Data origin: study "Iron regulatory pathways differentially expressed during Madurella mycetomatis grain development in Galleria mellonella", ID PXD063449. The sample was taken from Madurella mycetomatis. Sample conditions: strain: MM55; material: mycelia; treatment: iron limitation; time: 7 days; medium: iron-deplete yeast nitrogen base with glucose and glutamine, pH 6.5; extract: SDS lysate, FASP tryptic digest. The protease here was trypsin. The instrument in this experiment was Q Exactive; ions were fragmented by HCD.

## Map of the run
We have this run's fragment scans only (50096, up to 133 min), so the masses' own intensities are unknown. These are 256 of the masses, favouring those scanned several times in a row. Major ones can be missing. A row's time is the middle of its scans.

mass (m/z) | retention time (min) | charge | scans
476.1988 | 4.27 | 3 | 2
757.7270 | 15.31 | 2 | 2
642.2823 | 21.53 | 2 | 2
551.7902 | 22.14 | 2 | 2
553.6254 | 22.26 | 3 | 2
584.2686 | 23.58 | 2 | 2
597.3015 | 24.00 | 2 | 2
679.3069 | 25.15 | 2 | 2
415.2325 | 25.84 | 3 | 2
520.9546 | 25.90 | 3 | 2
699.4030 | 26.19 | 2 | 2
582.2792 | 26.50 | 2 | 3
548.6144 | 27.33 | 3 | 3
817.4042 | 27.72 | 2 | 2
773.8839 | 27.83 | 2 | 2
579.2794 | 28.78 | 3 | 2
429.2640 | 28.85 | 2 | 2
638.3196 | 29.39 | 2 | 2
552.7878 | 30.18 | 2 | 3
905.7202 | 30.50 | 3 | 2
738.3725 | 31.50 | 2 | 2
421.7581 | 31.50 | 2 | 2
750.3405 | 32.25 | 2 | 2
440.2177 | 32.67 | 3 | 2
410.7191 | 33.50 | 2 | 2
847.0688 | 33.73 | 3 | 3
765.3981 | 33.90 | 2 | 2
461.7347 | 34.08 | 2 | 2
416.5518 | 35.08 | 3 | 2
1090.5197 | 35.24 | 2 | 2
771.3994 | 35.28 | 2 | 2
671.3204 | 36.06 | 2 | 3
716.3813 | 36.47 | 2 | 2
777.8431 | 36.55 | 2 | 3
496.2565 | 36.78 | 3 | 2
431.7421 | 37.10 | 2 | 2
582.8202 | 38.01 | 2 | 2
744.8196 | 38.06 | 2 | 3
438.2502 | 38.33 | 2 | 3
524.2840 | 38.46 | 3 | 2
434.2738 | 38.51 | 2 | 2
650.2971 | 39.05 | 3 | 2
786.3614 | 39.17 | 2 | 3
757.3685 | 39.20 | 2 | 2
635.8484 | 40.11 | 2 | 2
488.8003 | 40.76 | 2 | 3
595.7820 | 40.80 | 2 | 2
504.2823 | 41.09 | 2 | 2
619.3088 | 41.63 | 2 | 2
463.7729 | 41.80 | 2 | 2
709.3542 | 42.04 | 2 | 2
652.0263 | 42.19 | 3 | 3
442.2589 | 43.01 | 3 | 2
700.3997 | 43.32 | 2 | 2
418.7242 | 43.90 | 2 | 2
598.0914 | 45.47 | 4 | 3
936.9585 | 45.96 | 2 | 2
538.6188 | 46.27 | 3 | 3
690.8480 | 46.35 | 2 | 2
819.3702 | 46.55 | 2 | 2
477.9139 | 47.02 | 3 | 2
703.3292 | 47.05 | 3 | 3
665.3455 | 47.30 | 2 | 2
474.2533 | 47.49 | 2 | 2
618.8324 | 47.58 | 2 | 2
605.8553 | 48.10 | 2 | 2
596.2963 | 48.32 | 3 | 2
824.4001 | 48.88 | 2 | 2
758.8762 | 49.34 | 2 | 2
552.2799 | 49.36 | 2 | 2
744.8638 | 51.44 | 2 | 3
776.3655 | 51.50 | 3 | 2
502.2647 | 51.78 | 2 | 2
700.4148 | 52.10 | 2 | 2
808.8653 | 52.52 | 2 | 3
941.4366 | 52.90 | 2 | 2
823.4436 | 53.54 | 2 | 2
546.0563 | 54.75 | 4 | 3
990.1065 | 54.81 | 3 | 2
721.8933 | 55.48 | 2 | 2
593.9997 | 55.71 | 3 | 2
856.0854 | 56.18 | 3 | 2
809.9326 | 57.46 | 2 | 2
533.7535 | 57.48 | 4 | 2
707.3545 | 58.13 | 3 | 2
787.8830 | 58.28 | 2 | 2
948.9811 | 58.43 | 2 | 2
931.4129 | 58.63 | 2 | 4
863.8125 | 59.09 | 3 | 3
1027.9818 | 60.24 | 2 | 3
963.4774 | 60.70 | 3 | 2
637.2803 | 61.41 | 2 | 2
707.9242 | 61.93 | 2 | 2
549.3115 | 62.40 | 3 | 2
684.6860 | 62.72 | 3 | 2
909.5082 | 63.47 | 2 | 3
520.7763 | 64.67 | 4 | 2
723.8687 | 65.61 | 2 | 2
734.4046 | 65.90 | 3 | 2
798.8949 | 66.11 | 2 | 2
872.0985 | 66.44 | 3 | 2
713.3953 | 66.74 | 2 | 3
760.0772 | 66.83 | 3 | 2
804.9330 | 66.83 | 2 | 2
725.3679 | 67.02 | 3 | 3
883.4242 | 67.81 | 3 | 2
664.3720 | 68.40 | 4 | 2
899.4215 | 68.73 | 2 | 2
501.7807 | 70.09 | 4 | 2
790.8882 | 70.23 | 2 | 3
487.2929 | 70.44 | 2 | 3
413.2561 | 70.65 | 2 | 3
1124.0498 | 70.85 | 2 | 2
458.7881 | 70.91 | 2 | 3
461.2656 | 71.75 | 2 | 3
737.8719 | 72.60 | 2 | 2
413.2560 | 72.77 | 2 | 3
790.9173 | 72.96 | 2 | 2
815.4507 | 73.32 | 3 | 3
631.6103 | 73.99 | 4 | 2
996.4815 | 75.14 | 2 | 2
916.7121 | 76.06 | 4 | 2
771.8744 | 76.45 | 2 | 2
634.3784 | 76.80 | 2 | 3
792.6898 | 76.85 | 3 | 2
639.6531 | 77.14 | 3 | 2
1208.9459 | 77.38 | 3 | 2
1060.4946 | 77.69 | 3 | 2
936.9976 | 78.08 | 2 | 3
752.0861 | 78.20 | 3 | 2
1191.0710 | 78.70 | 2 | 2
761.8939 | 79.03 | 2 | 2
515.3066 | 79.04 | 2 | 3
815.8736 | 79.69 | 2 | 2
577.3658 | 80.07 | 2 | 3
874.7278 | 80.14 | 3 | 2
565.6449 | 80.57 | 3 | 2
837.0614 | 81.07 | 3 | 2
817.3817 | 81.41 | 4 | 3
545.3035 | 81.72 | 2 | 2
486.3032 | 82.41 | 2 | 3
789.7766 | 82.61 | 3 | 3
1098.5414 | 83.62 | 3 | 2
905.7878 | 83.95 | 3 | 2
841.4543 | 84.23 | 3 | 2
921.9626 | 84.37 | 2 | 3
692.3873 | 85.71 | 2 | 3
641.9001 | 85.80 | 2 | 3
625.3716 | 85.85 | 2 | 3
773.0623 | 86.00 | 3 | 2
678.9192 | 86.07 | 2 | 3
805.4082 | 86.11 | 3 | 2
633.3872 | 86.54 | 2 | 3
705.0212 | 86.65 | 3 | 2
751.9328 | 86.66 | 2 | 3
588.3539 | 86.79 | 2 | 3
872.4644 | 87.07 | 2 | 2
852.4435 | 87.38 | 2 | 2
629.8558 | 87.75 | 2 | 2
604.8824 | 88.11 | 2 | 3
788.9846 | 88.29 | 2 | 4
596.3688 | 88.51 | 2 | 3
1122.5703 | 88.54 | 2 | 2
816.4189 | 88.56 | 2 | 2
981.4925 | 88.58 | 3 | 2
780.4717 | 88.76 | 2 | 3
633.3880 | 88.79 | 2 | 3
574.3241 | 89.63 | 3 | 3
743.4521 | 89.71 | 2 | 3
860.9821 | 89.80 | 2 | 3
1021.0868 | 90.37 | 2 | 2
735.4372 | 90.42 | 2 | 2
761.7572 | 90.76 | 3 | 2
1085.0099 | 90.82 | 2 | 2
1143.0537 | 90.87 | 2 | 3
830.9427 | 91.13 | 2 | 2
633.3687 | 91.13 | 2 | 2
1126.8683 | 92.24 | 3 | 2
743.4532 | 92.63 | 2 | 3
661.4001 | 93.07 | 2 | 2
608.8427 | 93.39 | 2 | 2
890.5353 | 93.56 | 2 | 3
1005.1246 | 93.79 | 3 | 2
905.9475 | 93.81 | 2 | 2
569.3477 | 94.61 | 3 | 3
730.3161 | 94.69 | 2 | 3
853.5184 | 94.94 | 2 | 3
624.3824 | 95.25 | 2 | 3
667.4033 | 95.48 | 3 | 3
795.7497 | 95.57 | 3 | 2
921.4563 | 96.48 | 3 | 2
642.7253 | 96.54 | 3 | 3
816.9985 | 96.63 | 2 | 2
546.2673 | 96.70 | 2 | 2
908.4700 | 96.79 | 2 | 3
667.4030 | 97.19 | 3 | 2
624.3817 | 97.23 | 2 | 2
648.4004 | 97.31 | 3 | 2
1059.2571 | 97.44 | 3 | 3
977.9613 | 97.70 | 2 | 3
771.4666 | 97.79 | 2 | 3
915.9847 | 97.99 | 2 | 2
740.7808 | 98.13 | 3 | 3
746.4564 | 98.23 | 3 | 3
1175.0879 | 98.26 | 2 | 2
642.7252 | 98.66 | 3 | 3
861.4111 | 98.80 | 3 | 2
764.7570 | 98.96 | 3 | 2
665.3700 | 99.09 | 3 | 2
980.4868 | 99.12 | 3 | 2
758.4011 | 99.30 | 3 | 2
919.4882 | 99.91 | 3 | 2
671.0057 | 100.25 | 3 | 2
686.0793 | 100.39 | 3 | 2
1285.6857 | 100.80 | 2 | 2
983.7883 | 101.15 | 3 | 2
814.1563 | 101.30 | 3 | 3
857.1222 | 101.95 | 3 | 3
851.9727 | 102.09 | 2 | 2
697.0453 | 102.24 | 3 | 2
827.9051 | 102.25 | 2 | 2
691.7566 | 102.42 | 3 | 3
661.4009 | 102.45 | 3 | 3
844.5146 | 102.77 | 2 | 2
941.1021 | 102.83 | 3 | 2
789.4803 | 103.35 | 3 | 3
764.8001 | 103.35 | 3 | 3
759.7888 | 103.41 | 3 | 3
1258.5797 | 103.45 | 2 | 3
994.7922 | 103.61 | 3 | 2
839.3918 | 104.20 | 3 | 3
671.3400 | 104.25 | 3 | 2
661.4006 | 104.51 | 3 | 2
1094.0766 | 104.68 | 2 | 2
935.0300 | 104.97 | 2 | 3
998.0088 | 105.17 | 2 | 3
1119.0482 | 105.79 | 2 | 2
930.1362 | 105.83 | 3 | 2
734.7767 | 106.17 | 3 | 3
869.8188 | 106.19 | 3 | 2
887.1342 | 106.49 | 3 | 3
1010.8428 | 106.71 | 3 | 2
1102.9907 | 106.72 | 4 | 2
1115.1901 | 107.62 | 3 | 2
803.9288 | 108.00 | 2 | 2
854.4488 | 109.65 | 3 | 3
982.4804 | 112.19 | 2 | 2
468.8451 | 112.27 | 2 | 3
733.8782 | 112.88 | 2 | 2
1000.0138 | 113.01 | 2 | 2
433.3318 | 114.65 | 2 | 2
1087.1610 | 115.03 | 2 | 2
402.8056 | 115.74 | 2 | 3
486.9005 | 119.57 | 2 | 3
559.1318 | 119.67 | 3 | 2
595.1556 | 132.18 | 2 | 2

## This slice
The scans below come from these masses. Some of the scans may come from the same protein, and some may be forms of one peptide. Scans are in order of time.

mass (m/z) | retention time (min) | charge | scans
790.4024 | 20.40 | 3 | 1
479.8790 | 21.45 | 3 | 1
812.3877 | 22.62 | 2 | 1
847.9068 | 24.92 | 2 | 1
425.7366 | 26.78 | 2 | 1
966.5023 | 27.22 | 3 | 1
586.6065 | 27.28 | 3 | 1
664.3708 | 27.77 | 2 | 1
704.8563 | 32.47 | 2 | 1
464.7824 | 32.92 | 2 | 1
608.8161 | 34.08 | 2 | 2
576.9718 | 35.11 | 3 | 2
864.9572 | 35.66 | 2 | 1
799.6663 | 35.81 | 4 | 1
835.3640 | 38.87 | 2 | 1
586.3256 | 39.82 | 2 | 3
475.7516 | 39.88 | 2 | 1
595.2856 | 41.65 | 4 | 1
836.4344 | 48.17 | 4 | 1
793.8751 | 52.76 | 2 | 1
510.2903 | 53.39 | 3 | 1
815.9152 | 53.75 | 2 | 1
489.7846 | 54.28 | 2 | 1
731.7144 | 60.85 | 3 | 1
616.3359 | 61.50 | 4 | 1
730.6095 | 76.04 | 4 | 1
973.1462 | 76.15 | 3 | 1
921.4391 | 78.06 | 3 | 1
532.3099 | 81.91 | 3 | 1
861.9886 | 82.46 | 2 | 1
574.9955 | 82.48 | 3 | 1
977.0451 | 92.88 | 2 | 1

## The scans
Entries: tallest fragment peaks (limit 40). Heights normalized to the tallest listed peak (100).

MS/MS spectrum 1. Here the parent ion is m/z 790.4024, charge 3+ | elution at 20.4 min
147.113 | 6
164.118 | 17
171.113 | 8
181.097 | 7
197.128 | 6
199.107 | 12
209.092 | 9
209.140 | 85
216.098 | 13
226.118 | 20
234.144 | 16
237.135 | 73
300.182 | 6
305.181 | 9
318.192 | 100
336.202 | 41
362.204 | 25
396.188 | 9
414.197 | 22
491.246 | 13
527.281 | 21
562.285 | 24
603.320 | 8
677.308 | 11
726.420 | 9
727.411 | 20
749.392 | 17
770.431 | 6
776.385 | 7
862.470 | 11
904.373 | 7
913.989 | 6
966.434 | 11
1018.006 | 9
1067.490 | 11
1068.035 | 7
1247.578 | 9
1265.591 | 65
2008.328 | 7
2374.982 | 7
Best candidate: HVVPTSQLNKPTTTSTDAEGASK
Match confidence: 99%
Protein: Dynein light chain Tctex-type (MMYC01_201494, A0A175WEC7)
Labelled peaks:
* 147.113 = y1
* 171.113 = int(PT-CO)
* 181.097 = int(PT-H2O)
* 197.128 = int(VP)
* 199.107 = int(PT)
* 209.140 = a2
* 216.098 = int(SQ)
* 234.144 = y2
* 237.135 = b2
* 305.181 = y3
* 318.192 = b3-H2O
* 336.202 = b3
* 362.204 = y4
* 414.197 = int(PTSQ)
* 491.246 = y5
* 527.281 = int(PTSQL)
* 562.285 = y6
* 603.320 = b6-H2O
* 677.308 = y7
* 749.392 = b7
* 862.470 = b8
* 966.434 = y10
* 1067.490 = y11
* 1247.578 = y13-H2O
* 1265.591 = y13

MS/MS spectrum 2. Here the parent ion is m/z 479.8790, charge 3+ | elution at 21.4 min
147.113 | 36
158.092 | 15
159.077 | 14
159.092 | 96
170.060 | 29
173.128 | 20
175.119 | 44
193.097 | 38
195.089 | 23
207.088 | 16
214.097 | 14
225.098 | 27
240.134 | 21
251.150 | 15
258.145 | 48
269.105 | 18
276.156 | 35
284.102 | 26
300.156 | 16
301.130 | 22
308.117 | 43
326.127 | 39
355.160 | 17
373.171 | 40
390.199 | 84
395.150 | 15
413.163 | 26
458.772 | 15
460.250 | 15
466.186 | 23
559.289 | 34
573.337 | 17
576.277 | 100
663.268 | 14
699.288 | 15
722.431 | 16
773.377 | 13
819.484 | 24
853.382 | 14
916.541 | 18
Best candidate: GMHSATGGYWNEK
Match confidence: 99%
Protein: Dynein light chain Tctex-type (MMYC01_201494, A0A175WEC7)
Labelled peaks:
* 147.113 = y1
* 159.077 = int(SA)
* 159.092 = immonium W
* 207.088 = int(HS-H2O)
* 225.098 = int(HS)
* 258.145 = y2-H2O
* 269.105 = int(MH)
* 276.156 = y2
* 301.130 = int(WN)
* 308.117 = b3-H2O
* 326.127 = b3
* 373.171 = y3-NH3
* 390.199 = y3
* 395.150 = b4-H2O
* 413.163 = b4
* 466.186 = b5-H2O
* 576.277 = y4
* 699.288 = b8
* 853.382 = y7

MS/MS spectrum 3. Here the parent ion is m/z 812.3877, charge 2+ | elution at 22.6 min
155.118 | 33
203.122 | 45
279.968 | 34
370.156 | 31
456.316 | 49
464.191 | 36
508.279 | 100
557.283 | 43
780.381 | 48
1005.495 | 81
Best candidate: VMSEATPQGGSAPTYK
Match confidence: 60%
Protein: Dynein light chain Tctex-type (MMYC01_201494, A0A175WEC7), if the peptide is right
Labelled peaks:
* 203.122 = a2
* 508.279 = y4
* 780.381 = y8
* 1005.495 = y10

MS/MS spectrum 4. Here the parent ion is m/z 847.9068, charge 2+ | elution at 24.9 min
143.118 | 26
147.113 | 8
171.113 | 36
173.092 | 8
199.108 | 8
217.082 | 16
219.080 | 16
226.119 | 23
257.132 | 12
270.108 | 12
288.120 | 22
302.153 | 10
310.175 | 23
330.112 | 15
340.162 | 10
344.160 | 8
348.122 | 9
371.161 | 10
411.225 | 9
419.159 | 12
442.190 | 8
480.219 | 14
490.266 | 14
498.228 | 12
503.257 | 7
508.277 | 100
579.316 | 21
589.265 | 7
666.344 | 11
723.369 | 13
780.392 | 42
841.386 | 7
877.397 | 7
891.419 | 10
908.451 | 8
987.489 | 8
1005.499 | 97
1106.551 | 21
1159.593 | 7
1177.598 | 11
Best candidate: AVMSEATPQGGSAPTYK
Match confidence: 99%
Protein: Dynein light chain Tctex-type (MMYC01_201494, A0A175WEC7)
Labelled peaks:
* 143.118 = a2
* 147.113 = y1
* 171.113 = b2
* 173.092 = int(AT)
* 199.108 = int(TP)
* 217.082 = int(SE)
* 219.080 = int(MS)
* 226.119 = int(PQ)
* 270.108 = int(SEA-H2O)
* 288.120 = int(SEA)
* 302.153 = b3
* 310.175 = y2
* 330.112 = int(MSE-H2O)
* 340.162 = int(PQGG)
* 348.122 = int(MSE)
* 411.225 = y3
* 419.159 = int(MSEA)
* 490.266 = y4-H2O
* 498.228 = int(PQGGSA)
* 503.257 = y10++
* 508.277 = y4
* 579.316 = y5
* 589.265 = b6
* 666.344 = y6
* 723.369 = y7
* 780.392 = y8
* 891.419 = y9-NH3
* 908.451 = y9
* 987.489 = y10-H2O
* 1005.499 = y10
* 1106.551 = y11
* 1177.598 = y12

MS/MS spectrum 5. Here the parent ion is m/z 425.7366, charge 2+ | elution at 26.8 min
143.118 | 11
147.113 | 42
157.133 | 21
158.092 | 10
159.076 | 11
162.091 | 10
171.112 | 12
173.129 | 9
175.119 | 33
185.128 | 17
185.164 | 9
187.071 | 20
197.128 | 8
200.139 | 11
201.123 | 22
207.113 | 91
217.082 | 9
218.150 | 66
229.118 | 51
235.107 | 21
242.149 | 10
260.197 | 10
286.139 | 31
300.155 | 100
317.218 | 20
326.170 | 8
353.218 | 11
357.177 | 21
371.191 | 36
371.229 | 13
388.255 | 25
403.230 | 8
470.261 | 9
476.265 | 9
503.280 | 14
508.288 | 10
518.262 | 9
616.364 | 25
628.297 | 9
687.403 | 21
Best candidate: YALDAVAK
Match confidence: 99%
Protein: Ribokinase (MMYC01_202216, A0A175WCX4)
Labelled peaks:
* 143.118 = int(AV-CO)
* 147.113 = y1
* 157.133 = int(AL-CO)
* 159.076 = int(DA-CO)
* 171.112 = int(AV)
* 185.128 = int(AL)
* 187.071 = int(DA)
* 200.139 = y2-H2O
* 201.123 = y2-NH3
* 207.113 = a2
* 218.150 = y2
* 229.118 = int(LD)
* 235.107 = b2
* 242.149 = int(AVA)
* 286.139 = int(DAV)
* 300.155 = int(ALD)
* 317.218 = y3
* 357.177 = int(DAVA)
* 371.191 = int(ALDA)
* 371.229 = y4-NH3
* 388.255 = y4
* 503.280 = y5
* 616.364 = y6
* 687.403 = y7

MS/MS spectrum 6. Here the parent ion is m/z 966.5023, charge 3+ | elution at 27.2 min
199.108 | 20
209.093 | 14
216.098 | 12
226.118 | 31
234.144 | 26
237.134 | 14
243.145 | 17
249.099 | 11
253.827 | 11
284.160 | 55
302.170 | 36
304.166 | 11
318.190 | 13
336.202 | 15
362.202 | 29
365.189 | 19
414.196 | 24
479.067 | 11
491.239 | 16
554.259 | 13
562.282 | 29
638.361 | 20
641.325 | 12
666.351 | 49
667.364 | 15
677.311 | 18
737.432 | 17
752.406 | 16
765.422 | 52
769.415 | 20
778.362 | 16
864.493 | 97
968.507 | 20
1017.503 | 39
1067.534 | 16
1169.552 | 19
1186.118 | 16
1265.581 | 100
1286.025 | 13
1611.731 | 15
Against scan 1, the neutral mass is about 528.30 Da heavier. The peaks in common include that scan's y2, y4, y5, y6, y7 and y13. Moved by the same mass: that scan's b2 to 765.422 (b7 here), b3 to 864.493 (b8 here).
Best candidate: STIVQHVVPTSQLNKPTTTSTDAEGASK
Match confidence: 90%
Protein: Dynein light chain Tctex-type (MMYC01_201494, A0A175WEC7)
Labelled peaks:
* 199.108 = int(PT)
* 216.098 = int(SQ)
* 234.144 = y2
* 237.134 = int(HV)
* 243.145 = int(NK)
* 284.160 = b3-H2O
* 302.170 = b3
* 336.202 = int(HVV)
* 362.202 = y4
* 365.189 = int(VQH)
* 414.196 = int(PTSQ)
* 491.239 = y5
* 562.282 = y6
* 638.361 = a6
* 641.325 = int(PTSQLN)
* 666.351 = b6
* 677.311 = y7
* 737.432 = a7
* 765.422 = b7
* 778.362 = y8
* 864.493 = b8
* 1017.503 = y20++
* 1265.581 = y13

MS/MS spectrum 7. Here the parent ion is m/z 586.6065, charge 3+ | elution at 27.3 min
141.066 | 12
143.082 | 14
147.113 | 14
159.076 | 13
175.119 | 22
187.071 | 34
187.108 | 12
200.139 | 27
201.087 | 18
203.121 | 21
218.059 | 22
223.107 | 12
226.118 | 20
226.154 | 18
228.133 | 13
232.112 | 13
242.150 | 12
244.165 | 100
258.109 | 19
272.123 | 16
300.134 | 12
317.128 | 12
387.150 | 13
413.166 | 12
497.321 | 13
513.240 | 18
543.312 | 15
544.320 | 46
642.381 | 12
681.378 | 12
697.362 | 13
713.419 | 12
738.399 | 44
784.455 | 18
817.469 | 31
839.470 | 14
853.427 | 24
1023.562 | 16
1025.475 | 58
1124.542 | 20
Best candidate: VSMVGC(cam)VGDDGHGAQLR
Match confidence: 99%
Protein: Ribokinase (MMYC01_202216, A0A175WCX4)
Labelled peaks:
* 175.119 = y1
* 187.108 = b2
* 272.123 = int(VGD)
* 300.134 = b3-H2O
* 317.128 = int(VGC(cam))
* 387.150 = int(VGDD)
* 513.240 = y10++
* 544.320 = y5
* 681.378 = y6
* 738.399 = y7
* 853.427 = y8
* 1025.475 = y10
* 1124.542 = y11

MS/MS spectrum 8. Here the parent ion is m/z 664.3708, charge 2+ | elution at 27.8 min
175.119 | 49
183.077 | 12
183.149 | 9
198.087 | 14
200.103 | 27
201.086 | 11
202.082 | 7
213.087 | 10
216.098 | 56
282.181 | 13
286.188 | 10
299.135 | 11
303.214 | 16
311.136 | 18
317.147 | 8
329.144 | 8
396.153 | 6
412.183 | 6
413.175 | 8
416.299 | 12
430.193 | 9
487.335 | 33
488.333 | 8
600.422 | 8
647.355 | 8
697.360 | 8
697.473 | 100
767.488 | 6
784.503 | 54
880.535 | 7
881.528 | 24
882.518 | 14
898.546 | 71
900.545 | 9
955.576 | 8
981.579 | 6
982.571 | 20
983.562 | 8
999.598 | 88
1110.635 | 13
Best candidate: (ac)-ASQTNSPIALKR
Match confidence: 99%
Protein: Dynein light chain Tctex-type (MMYC01_201494, A0A175WEC7)
Labelled peaks:
* 175.119 = y1
* 183.077 = b2-H2O
* 198.087 = int(SQ-H2O)
* 201.086 = b2
* 202.082 = int(NS)
* 216.098 = int(SQ)
* 282.181 = int(PIA)
* 286.188 = y2-NH3
* 299.135 = int(NSP)
* 303.214 = y2
* 311.136 = b3-H2O
* 317.147 = int(SQT)
* 329.144 = b3
* 412.183 = b4-H2O
* 416.299 = y3
* 430.193 = b4
* 487.335 = y4
* 600.422 = y5
* 697.473 = y6
* 767.488 = y7-NH3
* 784.503 = y7
* 880.535 = y8-H2O
* 881.528 = y8-NH3
* 898.546 = y8
* 981.579 = y9-H2O
* 982.571 = y9-NH3
* 999.598 = y9
* 1110.635 = y10-NH3

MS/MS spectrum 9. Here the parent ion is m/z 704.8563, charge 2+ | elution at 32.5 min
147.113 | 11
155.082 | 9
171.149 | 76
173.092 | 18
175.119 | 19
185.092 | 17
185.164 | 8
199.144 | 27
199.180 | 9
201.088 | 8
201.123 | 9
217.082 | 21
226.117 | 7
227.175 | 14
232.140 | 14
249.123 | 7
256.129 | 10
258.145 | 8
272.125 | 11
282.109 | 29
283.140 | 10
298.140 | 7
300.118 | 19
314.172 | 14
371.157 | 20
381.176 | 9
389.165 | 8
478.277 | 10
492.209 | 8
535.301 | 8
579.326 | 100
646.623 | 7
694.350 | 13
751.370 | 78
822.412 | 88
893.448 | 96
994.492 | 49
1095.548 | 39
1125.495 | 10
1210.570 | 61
Best candidate: VVDTTAAGDTFVGR
Match confidence: 99%
Protein: Ribokinase (MMYC01_202216, A0A175WCX4)
Labelled peaks:
* 155.082 = int(TA-H2O)
* 171.149 = a2
* 173.092 = int(TA)
* 175.119 = y1
* 199.144 = b2
* 217.082 = int(DT)
* 232.140 = y2
* 249.123 = int(TF)
* 314.172 = b3
* 389.165 = int(DTTA)
* 478.277 = y4
* 579.326 = y5
* 694.350 = y6
* 751.370 = y7
* 822.412 = y8
* 893.448 = y9
* 994.492 = y10
* 1095.548 = y11
* 1210.570 = y12

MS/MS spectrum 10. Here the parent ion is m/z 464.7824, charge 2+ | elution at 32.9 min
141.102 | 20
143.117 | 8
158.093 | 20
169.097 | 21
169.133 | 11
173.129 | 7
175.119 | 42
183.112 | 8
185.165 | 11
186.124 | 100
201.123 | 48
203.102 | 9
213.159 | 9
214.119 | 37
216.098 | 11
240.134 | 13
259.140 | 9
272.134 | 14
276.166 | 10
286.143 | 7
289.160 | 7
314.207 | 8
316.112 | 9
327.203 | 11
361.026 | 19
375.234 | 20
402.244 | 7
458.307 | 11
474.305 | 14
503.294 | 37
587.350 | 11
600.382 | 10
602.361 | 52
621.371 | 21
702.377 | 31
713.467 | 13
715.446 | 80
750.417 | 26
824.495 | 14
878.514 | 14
Best candidate: NVIVTLGGR
Match confidence: 99%
Protein: Ribokinase (MMYC01_202216, A0A175WCX4)
Labelled peaks:
* 158.093 = y1-NH3
* 173.129 = int(VT-CO)
* 175.119 = y1
* 183.112 = int(VT-H2O)
* 185.165 = int(VI-CO)
* 186.124 = a2
* 201.123 = int(VT)
* 213.159 = int(VI)
* 214.119 = b2
* 272.134 = y3-NH3
* 289.160 = y3
* 314.207 = int(IVT)
* 327.203 = b3
* 402.244 = y4
* 503.294 = y5
* 602.361 = y6
* 715.446 = y7

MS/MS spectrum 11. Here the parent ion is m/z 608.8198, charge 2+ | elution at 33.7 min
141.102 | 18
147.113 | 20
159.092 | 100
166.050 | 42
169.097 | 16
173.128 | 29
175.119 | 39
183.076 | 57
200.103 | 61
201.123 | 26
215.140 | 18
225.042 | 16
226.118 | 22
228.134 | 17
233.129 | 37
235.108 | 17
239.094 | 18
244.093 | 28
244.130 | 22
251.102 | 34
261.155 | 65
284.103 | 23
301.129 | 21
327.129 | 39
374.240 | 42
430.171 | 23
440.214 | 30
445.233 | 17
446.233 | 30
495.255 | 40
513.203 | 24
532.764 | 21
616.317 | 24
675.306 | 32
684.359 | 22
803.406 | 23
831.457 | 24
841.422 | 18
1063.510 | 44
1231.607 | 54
Best candidate: AQWNETIINK
Match confidence: 99%
Protein: Dynein light chain Tctex-type (MMYC01_201494, A0A175WEC7)
Labelled peaks:
* 147.113 = y1
* 159.092 = immonium W
* 183.076 = b2-NH3
* 200.103 = b2
* 244.130 = y2-NH3
* 261.155 = y2
* 374.240 = y3
* 430.171 = int(WNE)
* 831.457 = y7

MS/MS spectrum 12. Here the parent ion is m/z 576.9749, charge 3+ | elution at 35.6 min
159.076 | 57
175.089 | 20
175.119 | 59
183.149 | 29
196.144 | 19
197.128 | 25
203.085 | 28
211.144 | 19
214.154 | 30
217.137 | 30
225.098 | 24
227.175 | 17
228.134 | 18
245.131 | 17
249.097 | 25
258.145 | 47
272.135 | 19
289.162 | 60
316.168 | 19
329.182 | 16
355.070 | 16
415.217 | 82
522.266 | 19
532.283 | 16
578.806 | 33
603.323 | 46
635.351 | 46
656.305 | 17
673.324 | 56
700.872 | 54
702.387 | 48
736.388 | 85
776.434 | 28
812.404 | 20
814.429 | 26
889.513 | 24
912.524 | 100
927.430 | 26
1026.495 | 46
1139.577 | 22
Best candidate: TGVAMIIVDRPTGENR
Match confidence: 99%
Protein: Ribokinase (MMYC01_202216, A0A175WCX4)
Labelled peaks:
* 159.076 = b2
* 175.089 = int(AM-CO)
* 175.119 = y1
* 203.085 = int(AM)
* 217.137 = int(MI-CO)
* 227.175 = int(II)
* 228.134 = int(GVA)
* 245.131 = int(MI)
* 258.145 = b3
* 272.135 = y2-NH3
* 289.162 = y2
* 316.168 = int(AMI)
* 329.182 = b4
* 415.217 = y7++
* 522.266 = y9++
* 578.806 = y10++
* 635.351 = y11++
* 656.305 = y6-NH3
* 673.324 = y6
* 700.872 = y12++
* 736.388 = y13++
* 812.404 = y7-NH3
* 814.429 = y15++
* 927.430 = y8-NH3
* 1026.495 = y9-NH3
* 1139.577 = y10-NH3

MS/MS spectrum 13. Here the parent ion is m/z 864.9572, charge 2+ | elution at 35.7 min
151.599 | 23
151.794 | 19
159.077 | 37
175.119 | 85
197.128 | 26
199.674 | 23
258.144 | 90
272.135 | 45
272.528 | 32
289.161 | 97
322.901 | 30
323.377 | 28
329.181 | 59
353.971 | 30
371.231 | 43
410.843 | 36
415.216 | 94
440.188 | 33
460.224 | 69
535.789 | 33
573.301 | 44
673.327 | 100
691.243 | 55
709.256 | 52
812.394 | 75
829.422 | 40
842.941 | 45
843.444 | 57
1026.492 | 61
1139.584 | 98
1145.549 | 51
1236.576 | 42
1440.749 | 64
Same neutral mass as scan 12, at another charge and at about the same time. Shared peaks include scan 12's b2, b3, b4, y1, y2 and y6.
Best candidate: TGVAMIIVDRPTGENR
Match confidence: 99%
Protein: Ribokinase (MMYC01_202216, A0A175WCX4)
Labelled peaks:
* 159.077 = b2
* 175.119 = y1
* 258.144 = b3
* 272.135 = y2-NH3
* 289.161 = y2
* 329.181 = b4
* 460.224 = b5
* 573.301 = b6
* 673.327 = y6
* 812.394 = y7-NH3
* 829.422 = y7
* 1026.492 = y9-NH3
* 1139.584 = y10-NH3
* 1440.749 = b14

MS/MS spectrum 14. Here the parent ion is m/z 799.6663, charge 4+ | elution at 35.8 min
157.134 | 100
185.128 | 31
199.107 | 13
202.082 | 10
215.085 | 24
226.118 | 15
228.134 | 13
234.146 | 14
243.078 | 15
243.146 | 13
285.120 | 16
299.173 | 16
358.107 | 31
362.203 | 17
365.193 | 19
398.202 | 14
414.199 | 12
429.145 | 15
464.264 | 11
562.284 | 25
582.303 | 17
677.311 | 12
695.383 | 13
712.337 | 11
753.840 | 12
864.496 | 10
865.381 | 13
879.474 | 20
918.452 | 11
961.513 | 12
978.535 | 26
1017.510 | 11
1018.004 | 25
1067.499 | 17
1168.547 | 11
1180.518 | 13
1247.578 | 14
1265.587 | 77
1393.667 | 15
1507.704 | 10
Relative to scan 6, this peptide measures about 298.15 Da heavier. The peaks in common include that scan's y2, y4, y6, y7, y13 and y20++.
Best candidate: AINSTIVQHVVPTSQLNKPTTTSTDAEGASK
Match confidence: 90%
Protein: Dynein light chain Tctex-type (MMYC01_201494, A0A175WEC7)
Labelled peaks:
* 157.134 = a2
* 185.128 = b2
* 199.107 = int(PT)
* 202.082 = int(NS)
* 228.134 = int(IN)
* 234.146 = y2
* 243.146 = int(NK)
* 299.173 = b3
* 362.203 = y4
* 365.193 = int(VQH)
* 414.199 = int(PTSQ)
* 464.264 = int(VQHV)
* 562.284 = y6
* 677.311 = y7
* 865.381 = y9
* 918.452 = y18++
* 1017.510 = y20++
* 1018.004 = y20++ isotope
* 1067.499 = y11
* 1168.547 = y12
* 1247.578 = y13-H2O
* 1265.587 = y13
* 1393.667 = y14
* 1507.704 = y15

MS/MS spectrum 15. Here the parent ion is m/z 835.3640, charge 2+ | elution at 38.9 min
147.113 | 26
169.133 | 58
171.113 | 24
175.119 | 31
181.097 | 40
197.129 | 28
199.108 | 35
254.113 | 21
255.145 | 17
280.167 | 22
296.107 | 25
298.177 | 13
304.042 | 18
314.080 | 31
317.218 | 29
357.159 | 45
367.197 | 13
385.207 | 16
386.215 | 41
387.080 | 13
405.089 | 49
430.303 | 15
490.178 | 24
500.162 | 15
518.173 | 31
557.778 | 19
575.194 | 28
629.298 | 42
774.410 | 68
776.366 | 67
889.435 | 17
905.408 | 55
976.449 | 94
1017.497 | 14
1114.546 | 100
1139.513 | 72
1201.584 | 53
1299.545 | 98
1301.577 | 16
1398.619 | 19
Best candidate: SSPVC(cam)YAEFGGEGGPR
Match confidence: 99%
Protein: Ribokinase (MMYC01_202216, A0A175WCX4)
Labelled peaks:
* 175.119 = y1
* 254.113 = b3-H2O
* 255.145 = y2-NH3
* 357.159 = int(PVC(cam))
* 386.215 = y4
* 629.298 = y7
* 776.366 = y8
* 905.408 = y9
* 976.449 = y10
* 1139.513 = y11
* 1299.545 = y12
* 1398.619 = y13

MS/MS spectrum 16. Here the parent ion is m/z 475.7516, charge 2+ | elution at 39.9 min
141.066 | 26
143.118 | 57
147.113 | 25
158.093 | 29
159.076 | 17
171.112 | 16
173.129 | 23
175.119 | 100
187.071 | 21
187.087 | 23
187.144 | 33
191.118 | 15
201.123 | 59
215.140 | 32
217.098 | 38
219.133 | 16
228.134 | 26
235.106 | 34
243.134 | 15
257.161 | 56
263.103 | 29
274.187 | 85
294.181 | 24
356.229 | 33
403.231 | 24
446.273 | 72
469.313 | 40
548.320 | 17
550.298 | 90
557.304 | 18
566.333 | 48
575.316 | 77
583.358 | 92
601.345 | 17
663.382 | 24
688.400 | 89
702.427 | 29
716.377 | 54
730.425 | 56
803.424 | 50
Best candidate: FDIETAVR
Match confidence: 99%
Protein: Ribokinase (MMYC01_202216, A0A175WCX4)
Labelled peaks:
* 158.093 = y1-NH3
* 175.119 = y1
* 235.106 = a2
* 257.161 = y2-NH3
* 263.103 = b2
* 274.187 = y2
* 446.273 = y4
* 557.304 = y5-H2O
* 575.316 = y5
* 688.400 = y6
* 803.424 = y7

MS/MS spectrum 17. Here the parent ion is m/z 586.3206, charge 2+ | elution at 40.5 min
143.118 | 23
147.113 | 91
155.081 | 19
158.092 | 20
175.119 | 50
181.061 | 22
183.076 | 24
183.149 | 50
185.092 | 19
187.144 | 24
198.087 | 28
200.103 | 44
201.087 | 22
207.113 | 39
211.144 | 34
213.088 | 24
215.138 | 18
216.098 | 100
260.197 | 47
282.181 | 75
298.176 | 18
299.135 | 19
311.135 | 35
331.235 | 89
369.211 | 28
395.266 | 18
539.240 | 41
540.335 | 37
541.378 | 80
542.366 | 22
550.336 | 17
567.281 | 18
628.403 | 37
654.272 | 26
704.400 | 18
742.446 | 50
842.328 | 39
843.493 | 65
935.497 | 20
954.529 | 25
Compared with scan 8, this peptide measures about 156.10 Da lighter. Shared peaks include scan 8's b2. Shifted by that mass: that scan's y2 to 147.113 (y1 here), y3 to 260.197 (y2 here), y4 to 331.235 (y3 here), y7 to 628.403 (y6 here), y8 to 742.446 (y7 here).
Best candidate: (ac)-ASQTNSPIALK
Match confidence: 99%
Protein: Dynein light chain Tctex-type (MMYC01_201494, A0A175WEC7)
Labelled peaks:
* 147.113 = y1
* 183.076 = b2-H2O
* 201.087 = b2
* 260.197 = y2
* 282.181 = int(PIA)
* 298.176 = int(SPI)
* 299.135 = int(NSP)
* 311.135 = b3-H2O
* 331.235 = y3
* 369.211 = int(SPIA)
* 395.266 = int(PIAL)
* 628.403 = y6
* 742.446 = y7
* 843.493 = y8
* 954.529 = y9-NH3

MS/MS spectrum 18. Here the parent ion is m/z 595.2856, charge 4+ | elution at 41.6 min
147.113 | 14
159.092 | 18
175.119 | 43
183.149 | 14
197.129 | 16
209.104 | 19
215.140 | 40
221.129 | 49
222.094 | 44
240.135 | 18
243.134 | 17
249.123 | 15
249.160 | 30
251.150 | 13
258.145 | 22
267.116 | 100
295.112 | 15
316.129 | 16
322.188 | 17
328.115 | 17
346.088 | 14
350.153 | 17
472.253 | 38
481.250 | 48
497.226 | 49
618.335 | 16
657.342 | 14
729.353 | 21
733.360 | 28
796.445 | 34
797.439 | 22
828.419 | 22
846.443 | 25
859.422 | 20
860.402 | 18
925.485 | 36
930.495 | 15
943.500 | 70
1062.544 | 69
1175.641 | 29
Best candidate: unknown

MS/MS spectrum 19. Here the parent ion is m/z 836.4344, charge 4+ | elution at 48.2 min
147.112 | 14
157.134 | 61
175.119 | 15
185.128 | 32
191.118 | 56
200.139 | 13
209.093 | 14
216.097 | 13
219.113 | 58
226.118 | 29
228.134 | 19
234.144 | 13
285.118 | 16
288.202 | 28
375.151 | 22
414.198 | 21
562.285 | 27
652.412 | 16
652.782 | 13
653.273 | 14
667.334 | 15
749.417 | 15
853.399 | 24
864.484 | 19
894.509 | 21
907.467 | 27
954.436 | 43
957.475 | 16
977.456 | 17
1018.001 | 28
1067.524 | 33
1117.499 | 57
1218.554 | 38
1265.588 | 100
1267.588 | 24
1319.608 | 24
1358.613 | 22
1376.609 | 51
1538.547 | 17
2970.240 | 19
Against scan 14, the neutral mass is about 147.07 Da heavier. Recurring here: that scan's y2, y6 and y13.
Best candidate: FAINSTIVQHVVPTSQLNKPTTTSTDAEGASK
Match confidence: 60%
Protein: Dynein light chain Tctex-type (MMYC01_201494, A0A175WEC7), if the peptide is right
Labelled peaks:
* 147.112 = y1
* 191.118 = a2
* 216.097 = int(GAS)
* 219.113 = b2
* 234.144 = y2
* 375.151 = int(STDA)
* 414.198 = int(PTSQ)
* 562.285 = y6
* 1265.588 = y13

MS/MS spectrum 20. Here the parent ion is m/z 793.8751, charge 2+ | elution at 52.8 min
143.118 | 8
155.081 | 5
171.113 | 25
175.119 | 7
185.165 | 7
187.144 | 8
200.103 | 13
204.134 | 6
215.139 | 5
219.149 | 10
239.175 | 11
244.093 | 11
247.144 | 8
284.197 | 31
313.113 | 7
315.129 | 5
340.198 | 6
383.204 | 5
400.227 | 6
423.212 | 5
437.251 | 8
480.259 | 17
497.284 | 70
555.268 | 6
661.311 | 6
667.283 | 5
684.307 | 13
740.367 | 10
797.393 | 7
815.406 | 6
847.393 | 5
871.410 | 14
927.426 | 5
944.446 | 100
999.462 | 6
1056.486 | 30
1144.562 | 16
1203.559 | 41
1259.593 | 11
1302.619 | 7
Best candidate: AGAQDSIPWRDELE
Match confidence: 90%
Protein: Ribokinase (MMYC01_202216, A0A175WCX4)
Labelled peaks:
* 200.103 = b3
* 315.129 = int(AQD)
* 555.268 = int(PWRD)
* 661.311 = y5
* 684.307 = int(PWRDE)
* 797.393 = int(PWRDEL)
* 847.393 = y6
* 927.426 = y7-NH3
* 944.446 = y7
* 1144.562 = y9
* 1259.593 = y10

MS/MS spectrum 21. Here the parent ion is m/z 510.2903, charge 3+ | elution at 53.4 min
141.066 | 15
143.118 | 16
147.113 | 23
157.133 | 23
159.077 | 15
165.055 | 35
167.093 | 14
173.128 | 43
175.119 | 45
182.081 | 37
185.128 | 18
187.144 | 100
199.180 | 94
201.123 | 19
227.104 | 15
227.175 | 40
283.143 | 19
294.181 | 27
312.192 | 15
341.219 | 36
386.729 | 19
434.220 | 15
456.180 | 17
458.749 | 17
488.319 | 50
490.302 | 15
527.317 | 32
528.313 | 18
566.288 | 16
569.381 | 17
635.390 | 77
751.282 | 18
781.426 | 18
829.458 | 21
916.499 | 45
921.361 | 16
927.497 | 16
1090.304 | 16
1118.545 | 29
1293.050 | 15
Best candidate: LLLASDSGHFSLIR
Match confidence: 90%
Protein: CDP-diacylglycerol--serine O-phosphatidyltransferase (MMYC01_204002, A0A175W3G8)
Labelled peaks:
* 175.119 = y1
* 199.180 = a2
* 227.175 = b2
* 386.729 = y6++
* 458.749 = y8++
* 488.319 = y4
* 635.390 = y5
* 829.458 = y7
* 916.499 = y8
* 1118.545 = y10

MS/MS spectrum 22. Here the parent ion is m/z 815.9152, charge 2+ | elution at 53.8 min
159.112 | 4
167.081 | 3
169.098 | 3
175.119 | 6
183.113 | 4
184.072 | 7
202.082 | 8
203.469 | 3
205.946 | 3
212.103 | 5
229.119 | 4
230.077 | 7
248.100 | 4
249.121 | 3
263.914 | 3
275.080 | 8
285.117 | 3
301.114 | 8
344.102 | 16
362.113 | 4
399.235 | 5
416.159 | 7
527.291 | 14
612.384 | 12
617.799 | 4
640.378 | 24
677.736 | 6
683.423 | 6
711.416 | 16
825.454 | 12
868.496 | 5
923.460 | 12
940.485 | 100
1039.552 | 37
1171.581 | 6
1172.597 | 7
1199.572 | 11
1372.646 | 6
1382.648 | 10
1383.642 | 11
Best candidate: RLEQIANDVC(cam)NSVL
Match confidence: 99%
Protein: Dynein light chain Tctex-type (MMYC01_201494, A0A175WEC7)
Labelled peaks:
* 184.072 = int(NS-H2O)
* 202.082 = int(NS)
* 230.077 = int(ND)
* 275.080 = int(C(cam)N)
* 301.114 = int(AND)
* 344.102 = int(C(cam)NS-H2O)
* 362.113 = int(C(cam)NS)
* 399.235 = b3
* 527.291 = b4
* 612.384 = a5
* 640.378 = b5
* 683.423 = a6
* 711.416 = b6
* 825.454 = b7
* 923.460 = b8-NH3
* 940.485 = b8
* 1039.552 = b9
* 1171.581 = a10
* 1199.572 = b10
* 1382.648 = b12-H2O
* 1383.642 = b12-NH3

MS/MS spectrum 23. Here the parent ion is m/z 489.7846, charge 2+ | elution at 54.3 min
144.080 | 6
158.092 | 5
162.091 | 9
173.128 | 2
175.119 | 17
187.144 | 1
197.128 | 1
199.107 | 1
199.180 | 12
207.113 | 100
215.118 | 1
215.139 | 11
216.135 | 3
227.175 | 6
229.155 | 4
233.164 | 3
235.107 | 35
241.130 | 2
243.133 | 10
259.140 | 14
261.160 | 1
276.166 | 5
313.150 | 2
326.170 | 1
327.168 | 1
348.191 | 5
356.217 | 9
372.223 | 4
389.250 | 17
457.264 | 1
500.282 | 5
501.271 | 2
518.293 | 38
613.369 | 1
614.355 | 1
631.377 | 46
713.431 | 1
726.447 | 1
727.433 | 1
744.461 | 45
Best candidate: not identified

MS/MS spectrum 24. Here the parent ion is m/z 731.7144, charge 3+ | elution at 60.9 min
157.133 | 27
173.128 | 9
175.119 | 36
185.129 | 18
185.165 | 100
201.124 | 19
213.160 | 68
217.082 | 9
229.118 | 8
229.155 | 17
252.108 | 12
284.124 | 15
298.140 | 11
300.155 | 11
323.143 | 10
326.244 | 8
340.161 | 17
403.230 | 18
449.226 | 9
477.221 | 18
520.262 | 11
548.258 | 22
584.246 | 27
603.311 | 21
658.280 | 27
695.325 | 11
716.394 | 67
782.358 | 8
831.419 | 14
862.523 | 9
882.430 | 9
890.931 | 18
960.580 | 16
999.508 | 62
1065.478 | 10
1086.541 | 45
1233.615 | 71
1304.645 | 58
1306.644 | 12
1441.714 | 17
Best candidate: IVLSPGANHAFSPADLAELDR
Match confidence: 99%
Protein: Ribokinase (MMYC01_202216, A0A175WCX4)
Labelled peaks:
* 157.133 = int(LA-CO)
* 173.128 = int(LS-CO)
* 175.119 = y1
* 185.129 = int(LA)
* 185.165 = a2
* 201.124 = int(LS)
* 213.160 = b2
* 229.118 = int(DL)
* 252.108 = int(NH)
* 284.124 = int(PAD)
* 300.155 = int(ADL)
* 326.244 = b3
* 340.161 = int(PGAN)
* 403.230 = y3
* 477.221 = int(PGANH)
* 548.258 = int(PGANHA)
* 603.311 = y5
* 716.394 = y6
* 831.419 = y7
* 890.931 = y17++
* 999.508 = y9
* 1086.541 = y10
* 1233.615 = y11
* 1304.645 = y12
* 1441.714 = y13

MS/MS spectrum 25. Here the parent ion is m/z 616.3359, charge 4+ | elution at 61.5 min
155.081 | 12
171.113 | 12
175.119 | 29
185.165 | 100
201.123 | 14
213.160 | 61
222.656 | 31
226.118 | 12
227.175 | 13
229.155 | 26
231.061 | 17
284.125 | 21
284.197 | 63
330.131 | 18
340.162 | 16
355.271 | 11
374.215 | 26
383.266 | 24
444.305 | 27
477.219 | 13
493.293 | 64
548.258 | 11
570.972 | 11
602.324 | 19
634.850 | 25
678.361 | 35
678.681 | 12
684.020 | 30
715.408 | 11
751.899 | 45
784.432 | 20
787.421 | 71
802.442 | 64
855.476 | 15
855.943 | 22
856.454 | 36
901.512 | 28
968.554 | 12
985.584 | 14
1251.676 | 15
Relative to scan 24, the neutral mass is about 269.19 Da heavier. Shared peaks include scan 24's b2 and y1. Shifted by that mass: scan 24's y6 to 985.584 (y8 here).
Best candidate: IVLSPGANHAFSPADLAELDRLR
Match confidence: 90%
Protein: Ribokinase (MMYC01_202216, A0A175WCX4)
Labelled peaks:
* 155.081 = int(PG)
* 175.119 = y1
* 185.165 = a2
* 201.123 = int(LS)
* 213.160 = b2
* 222.656 = y3++
* 226.118 = int(PGA)
* 284.125 = int(PAD)
* 340.162 = int(PGAN)
* 444.305 = y3
* 477.219 = int(PGANH)
* 493.293 = y8++
* 548.258 = int(PGANHA)
* 570.972 = y15+++
* 634.850 = y11++
* 678.361 = y12++
* 684.020 = y19+++
* 751.899 = y13++
* 784.432 = y6-NH3
* 787.421 = y14++
* 855.476 = y7-NH3
* 855.943 = y15++
* 968.554 = y8-NH3
* 985.584 = y8
* 1251.676 = y11-NH3

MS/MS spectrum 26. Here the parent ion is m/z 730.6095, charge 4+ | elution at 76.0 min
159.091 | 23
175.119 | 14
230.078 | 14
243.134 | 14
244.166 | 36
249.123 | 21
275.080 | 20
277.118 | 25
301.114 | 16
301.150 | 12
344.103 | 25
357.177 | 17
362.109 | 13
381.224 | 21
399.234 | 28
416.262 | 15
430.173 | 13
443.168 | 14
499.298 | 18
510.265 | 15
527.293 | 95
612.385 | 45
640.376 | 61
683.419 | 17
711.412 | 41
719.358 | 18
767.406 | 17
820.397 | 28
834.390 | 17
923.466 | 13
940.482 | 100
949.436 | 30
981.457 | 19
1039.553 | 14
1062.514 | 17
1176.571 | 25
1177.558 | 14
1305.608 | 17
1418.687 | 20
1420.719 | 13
Best candidate: RLEQIANDVC(cam)NSVLENIEFYEHPK with an M+2 precursor
Match confidence: 95%
Protein: Dynein light chain Tctex-type (MMYC01_201494, A0A175WEC7)
Labelled peaks:
* 230.078 = int(ND)
* 243.134 = int(LE)
* 244.166 = y2
* 249.123 = int(EF-CO)
* 275.080 = int(C(cam)N)
* 277.118 = int(EF)
* 301.114 = int(AND)
* 301.150 = int(NSV)
* 344.103 = int(C(cam)NS-H2O)
* 357.177 = int(LEN)
* 362.109 = int(C(cam)NS)
* 381.224 = y3
* 399.234 = b3
* 430.173 = int(YEH)
* 499.298 = a4
* 510.265 = y4
* 527.293 = b4
* 612.385 = a5
* 640.376 = b5
* 683.419 = a6
* 711.412 = b6
* 820.397 = y6
* 940.482 = b8
* 949.436 = y7
* 1039.553 = b9
* 1062.514 = y8
* 1176.571 = y9
* 1305.608 = y10
* 1418.687 = y11

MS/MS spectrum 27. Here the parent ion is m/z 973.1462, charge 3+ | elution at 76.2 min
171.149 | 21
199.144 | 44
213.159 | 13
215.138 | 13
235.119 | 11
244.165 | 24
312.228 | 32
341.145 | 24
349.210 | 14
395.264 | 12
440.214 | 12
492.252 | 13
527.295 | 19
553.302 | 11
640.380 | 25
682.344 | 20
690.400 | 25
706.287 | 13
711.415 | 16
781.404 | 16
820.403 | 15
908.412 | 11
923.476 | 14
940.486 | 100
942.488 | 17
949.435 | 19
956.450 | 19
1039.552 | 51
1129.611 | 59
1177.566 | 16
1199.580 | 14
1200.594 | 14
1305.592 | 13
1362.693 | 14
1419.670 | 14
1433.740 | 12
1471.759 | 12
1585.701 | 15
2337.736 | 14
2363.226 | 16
Relative to scan 22, the neutral mass is about 1286.60 Da heavier. Shared peaks include that scan's b4, b5, b6, b8, b9 and b10.
Best candidate: RLEQIANDVC(cam)NSVLENIEFYEHPK
Match confidence: 90%
Protein: Dynein light chain Tctex-type (MMYC01_201494, A0A175WEC7)
Labelled peaks:
* 244.165 = y2
* 492.252 = y4-H2O
* 527.295 = b4
* 640.380 = b5
* 711.415 = b6
* 820.403 = y6
* 923.476 = b8-NH3
* 940.486 = b8
* 949.435 = y7
* 1039.552 = b9
* 1199.580 = b10
* 1305.592 = y10

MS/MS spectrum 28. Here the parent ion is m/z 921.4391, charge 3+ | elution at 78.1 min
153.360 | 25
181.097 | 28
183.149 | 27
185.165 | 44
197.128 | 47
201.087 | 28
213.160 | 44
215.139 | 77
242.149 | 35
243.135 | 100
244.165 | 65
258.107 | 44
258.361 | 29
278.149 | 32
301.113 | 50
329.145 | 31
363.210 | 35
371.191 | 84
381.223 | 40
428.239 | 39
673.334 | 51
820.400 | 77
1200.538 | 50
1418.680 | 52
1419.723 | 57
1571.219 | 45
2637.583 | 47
Best candidate: LEQIANDVC(cam)N(deam)SVLENIEFYEHPK
Match confidence: 40%
Could also be: LEQIAN(deam)DVC(cam)NSVLENIEFYEHPK [40%]; LEQIANDVC(cam)NSVLENIEFYEHPK with an M+1 precursor [10%]
Protein: Dynein light chain Tctex-type (MMYC01_201494, A0A175WEC7)
Labelled peaks (best match):
* 185.165 = int(VL-CO)
* 213.160 = int(VL)
* 215.139 = a2
* 242.149 = int(QI)
* 243.135 = b2
* 244.165 = y2
* 258.107 = int(EQ)
* 301.113 = int(AND)
* 329.145 = int(NDV)
* 363.210 = y3-H2O
* 371.191 = b3
* 381.223 = y3
* 673.334 = y5
* 820.400 = y6
* 1418.680 = y11

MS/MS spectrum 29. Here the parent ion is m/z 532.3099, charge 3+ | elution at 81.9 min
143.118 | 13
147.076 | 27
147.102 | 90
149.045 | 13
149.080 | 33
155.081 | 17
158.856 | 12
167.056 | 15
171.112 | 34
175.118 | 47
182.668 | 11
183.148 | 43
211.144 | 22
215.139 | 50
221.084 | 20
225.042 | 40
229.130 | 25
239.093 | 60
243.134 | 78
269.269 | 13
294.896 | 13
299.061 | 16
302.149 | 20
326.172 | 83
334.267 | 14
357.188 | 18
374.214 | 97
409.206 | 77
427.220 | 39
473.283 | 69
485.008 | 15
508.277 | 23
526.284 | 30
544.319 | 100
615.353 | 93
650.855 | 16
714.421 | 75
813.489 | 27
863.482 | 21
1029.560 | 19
Best candidate: LEIPLDTVVAAVGAAR
Match confidence: 99%
Protein: Ribokinase (MMYC01_202216, A0A175WCX4)
Labelled peaks:
* 143.118 = int(VA-CO)
* 171.112 = int(VA)
* 175.118 = y1
* 183.148 = int(IP-CO)
* 211.144 = int(IP)
* 215.139 = a2
* 229.130 = y2-NH3
* 243.134 = b2
* 326.172 = int(PLD)
* 357.188 = y4-NH3
* 374.214 = y4
* 427.220 = int(PLDT)
* 473.283 = y5
* 526.284 = int(PLDTV)
* 544.319 = y6
* 615.353 = y7
* 714.421 = y8
* 813.489 = y9
* 863.482 = b8-H2O
* 1029.560 = y11

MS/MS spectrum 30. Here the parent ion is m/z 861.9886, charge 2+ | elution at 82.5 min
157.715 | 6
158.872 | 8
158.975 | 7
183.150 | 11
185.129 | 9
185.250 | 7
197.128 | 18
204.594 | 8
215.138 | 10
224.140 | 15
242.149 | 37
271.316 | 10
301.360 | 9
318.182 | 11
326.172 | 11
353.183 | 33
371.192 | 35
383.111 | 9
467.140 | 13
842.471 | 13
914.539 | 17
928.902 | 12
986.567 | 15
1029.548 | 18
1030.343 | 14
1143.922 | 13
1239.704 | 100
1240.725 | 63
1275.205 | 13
Best candidate: QLEIPLDTVVAAVGAAR
Match confidence: 90%
Protein: Ribokinase (MMYC01_202216, A0A175WCX4)
Labelled peaks:
* 224.140 = b2-H2O
* 242.149 = b2
* 326.172 = int(PLD)
* 353.183 = b3-H2O
* 371.192 = b3
* 914.539 = y10
* 1239.704 = y13

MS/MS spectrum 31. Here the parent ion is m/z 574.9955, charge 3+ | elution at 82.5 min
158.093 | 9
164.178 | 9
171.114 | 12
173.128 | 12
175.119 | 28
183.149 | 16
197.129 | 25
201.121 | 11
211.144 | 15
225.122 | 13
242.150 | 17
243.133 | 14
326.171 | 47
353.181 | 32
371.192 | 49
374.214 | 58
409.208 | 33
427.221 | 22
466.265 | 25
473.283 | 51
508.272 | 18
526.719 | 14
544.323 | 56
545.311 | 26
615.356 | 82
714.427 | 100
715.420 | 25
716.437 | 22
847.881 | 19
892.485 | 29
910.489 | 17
Compared with scan 29, the neutral mass is about 128.06 Da heavier. Recurring here: scan 29's y1, y4, y5, y6, y7 and y8. Shifted by that mass: scan 29's b2 to 371.192 (b3 here).
Best candidate: QLEIPLDTVVAAVGAAR
Match confidence: 99%
Protein: Ribokinase (MMYC01_202216, A0A175WCX4)
Labelled peaks:
* 158.093 = y1-NH3
* 171.114 = int(VA)
* 173.128 = int(TV-CO)
* 175.119 = y1
* 183.149 = int(IP-CO)
* 201.121 = int(TV)
* 211.144 = int(IP)
* 225.122 = b2-NH3
* 242.150 = b2
* 243.133 = int(LE)
* 326.171 = int(PLD)
* 353.181 = b3-H2O
* 371.192 = b3
* 374.214 = y4
* 427.221 = int(PLDT)
* 466.265 = b4-H2O
* 473.283 = y5
* 544.323 = y6
* 615.356 = y7
* 714.427 = y8
* 892.485 = b8-H2O
* 910.489 = b8

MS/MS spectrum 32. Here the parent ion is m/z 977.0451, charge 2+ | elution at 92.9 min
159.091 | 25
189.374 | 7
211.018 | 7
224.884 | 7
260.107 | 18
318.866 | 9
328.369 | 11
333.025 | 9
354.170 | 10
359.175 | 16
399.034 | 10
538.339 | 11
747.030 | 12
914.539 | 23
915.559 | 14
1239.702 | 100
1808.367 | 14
Best candidate: VMQLEIPLDTVVAAVGAAR
Match confidence: 60%
Protein: Ribokinase (MMYC01_202216, A0A175WCX4), if the peptide is right
Labelled peaks:
* 260.107 = int(MQ)
* 359.175 = b3
* 914.539 = y10
* 1239.702 = y13

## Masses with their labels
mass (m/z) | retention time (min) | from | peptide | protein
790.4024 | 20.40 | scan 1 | HVVPTSQLNKPTTTSTDAEGASK | Dynein light chain Tctex-type (A0A175WEC7)
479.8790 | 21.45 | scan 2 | GMHSATGGYWNEK | Dynein light chain Tctex-type (A0A175WEC7)
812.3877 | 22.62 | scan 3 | VMSEATPQGGSAPTYK (uncertain) | Dynein light chain Tctex-type (A0A175WEC7), if the peptide is right
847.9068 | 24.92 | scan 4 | AVMSEATPQGGSAPTYK | Dynein light chain Tctex-type (A0A175WEC7)
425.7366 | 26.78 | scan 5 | YALDAVAK | Ribokinase (A0A175WCX4)
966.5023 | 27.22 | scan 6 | STIVQHVVPTSQLNKPTTTSTDAEGASK | Dynein light chain Tctex-type (A0A175WEC7)
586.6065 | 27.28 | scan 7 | VSMVGC(cam)VGDDGHGAQLR | Ribokinase (A0A175WCX4)
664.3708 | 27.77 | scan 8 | (ac)-ASQTNSPIALKR | Dynein light chain Tctex-type (A0A175WEC7)
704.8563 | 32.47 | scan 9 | VVDTTAAGDTFVGR | Ribokinase (A0A175WCX4)
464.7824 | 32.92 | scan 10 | NVIVTLGGR | Ribokinase (A0A175WCX4)
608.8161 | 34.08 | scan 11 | AQWNETIINK | Dynein light chain Tctex-type (A0A175WEC7)
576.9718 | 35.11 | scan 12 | TGVAMIIVDRPTGENR | Ribokinase (A0A175WCX4)
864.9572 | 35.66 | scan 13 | TGVAMIIVDRPTGENR | Ribokinase (A0A175WCX4)
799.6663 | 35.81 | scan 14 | AINSTIVQHVVPTSQLNKPTTTSTDAEGASK | Dynein light chain Tctex-type (A0A175WEC7)
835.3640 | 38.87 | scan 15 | SSPVC(cam)YAEFGGEGGPR | Ribokinase (A0A175WCX4)
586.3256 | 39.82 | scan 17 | (ac)-ASQTNSPIALK | Dynein light chain Tctex-type (A0A175WEC7)
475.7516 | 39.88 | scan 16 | FDIETAVR | Ribokinase (A0A175WCX4)
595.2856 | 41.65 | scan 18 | unassigned | -
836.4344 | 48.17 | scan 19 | FAINSTIVQHVVPTSQLNKPTTTSTDAEGASK (uncertain) | Dynein light chain Tctex-type (A0A175WEC7), if the peptide is right
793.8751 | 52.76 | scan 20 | AGAQDSIPWRDELE | Ribokinase (A0A175WCX4)
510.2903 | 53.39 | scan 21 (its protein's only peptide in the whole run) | LLLASDSGHFSLIR | CDP-diacylglycerol--serine O-phosphatidyltransferase (A0A175W3G8) (rests on one peptide)
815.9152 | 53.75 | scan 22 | RLEQIANDVC(cam)NSVL | Dynein light chain Tctex-type (A0A175WEC7)
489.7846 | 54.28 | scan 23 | unassigned | -
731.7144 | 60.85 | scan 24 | IVLSPGANHAFSPADLAELDR | Ribokinase (A0A175WCX4)
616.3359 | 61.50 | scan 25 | IVLSPGANHAFSPADLAELDRLR | Ribokinase (A0A175WCX4)
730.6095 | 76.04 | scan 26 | RLEQIANDVC(cam)NSVLENIEFYEHPK with an M+2 precursor | Dynein light chain Tctex-type (A0A175WEC7)
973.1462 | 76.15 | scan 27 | RLEQIANDVC(cam)NSVLENIEFYEHPK | Dynein light chain Tctex-type (A0A175WEC7)
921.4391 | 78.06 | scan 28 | LEQIANDVC(cam)N(deam)SVLENIEFYEHPK (uncertain) | Dynein light chain Tctex-type (A0A175WEC7)
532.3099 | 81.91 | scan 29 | LEIPLDTVVAAVGAAR | Ribokinase (A0A175WCX4)
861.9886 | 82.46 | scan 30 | QLEIPLDTVVAAVGAAR | Ribokinase (A0A175WCX4)
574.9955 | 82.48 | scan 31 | QLEIPLDTVVAAVGAAR | Ribokinase (A0A175WCX4)
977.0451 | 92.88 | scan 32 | VMQLEIPLDTVVAAVGAAR (uncertain) | Ribokinase (A0A175WCX4), if the peptide is right

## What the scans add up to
- Scans 1, 2, 4, 6, 8, 11, 14, 17, 22, 26, 27 and 28: 11 peptides of Dynein light chain Tctex-type (MMYC01_201494, A0A175WEC7). These scans cover residues 2-36, 38-47, 51-67, 69-99 and 107-119 of its 146 residues. Scans 3 and 19 may belong here too.
- Scans 5, 7, 9, 10, 12, 13, 15, 16, 20, 24, 25, 29, 30 and 31: 12 peptides of Ribokinase (MMYC01_202216, A0A175WCX4). These scans cover residues 79-94, 100-116, 139-177, 190-206, 271-279, 300-321, 326-333 and 346-359 of its 359 residues. Scan 32 may belong here too.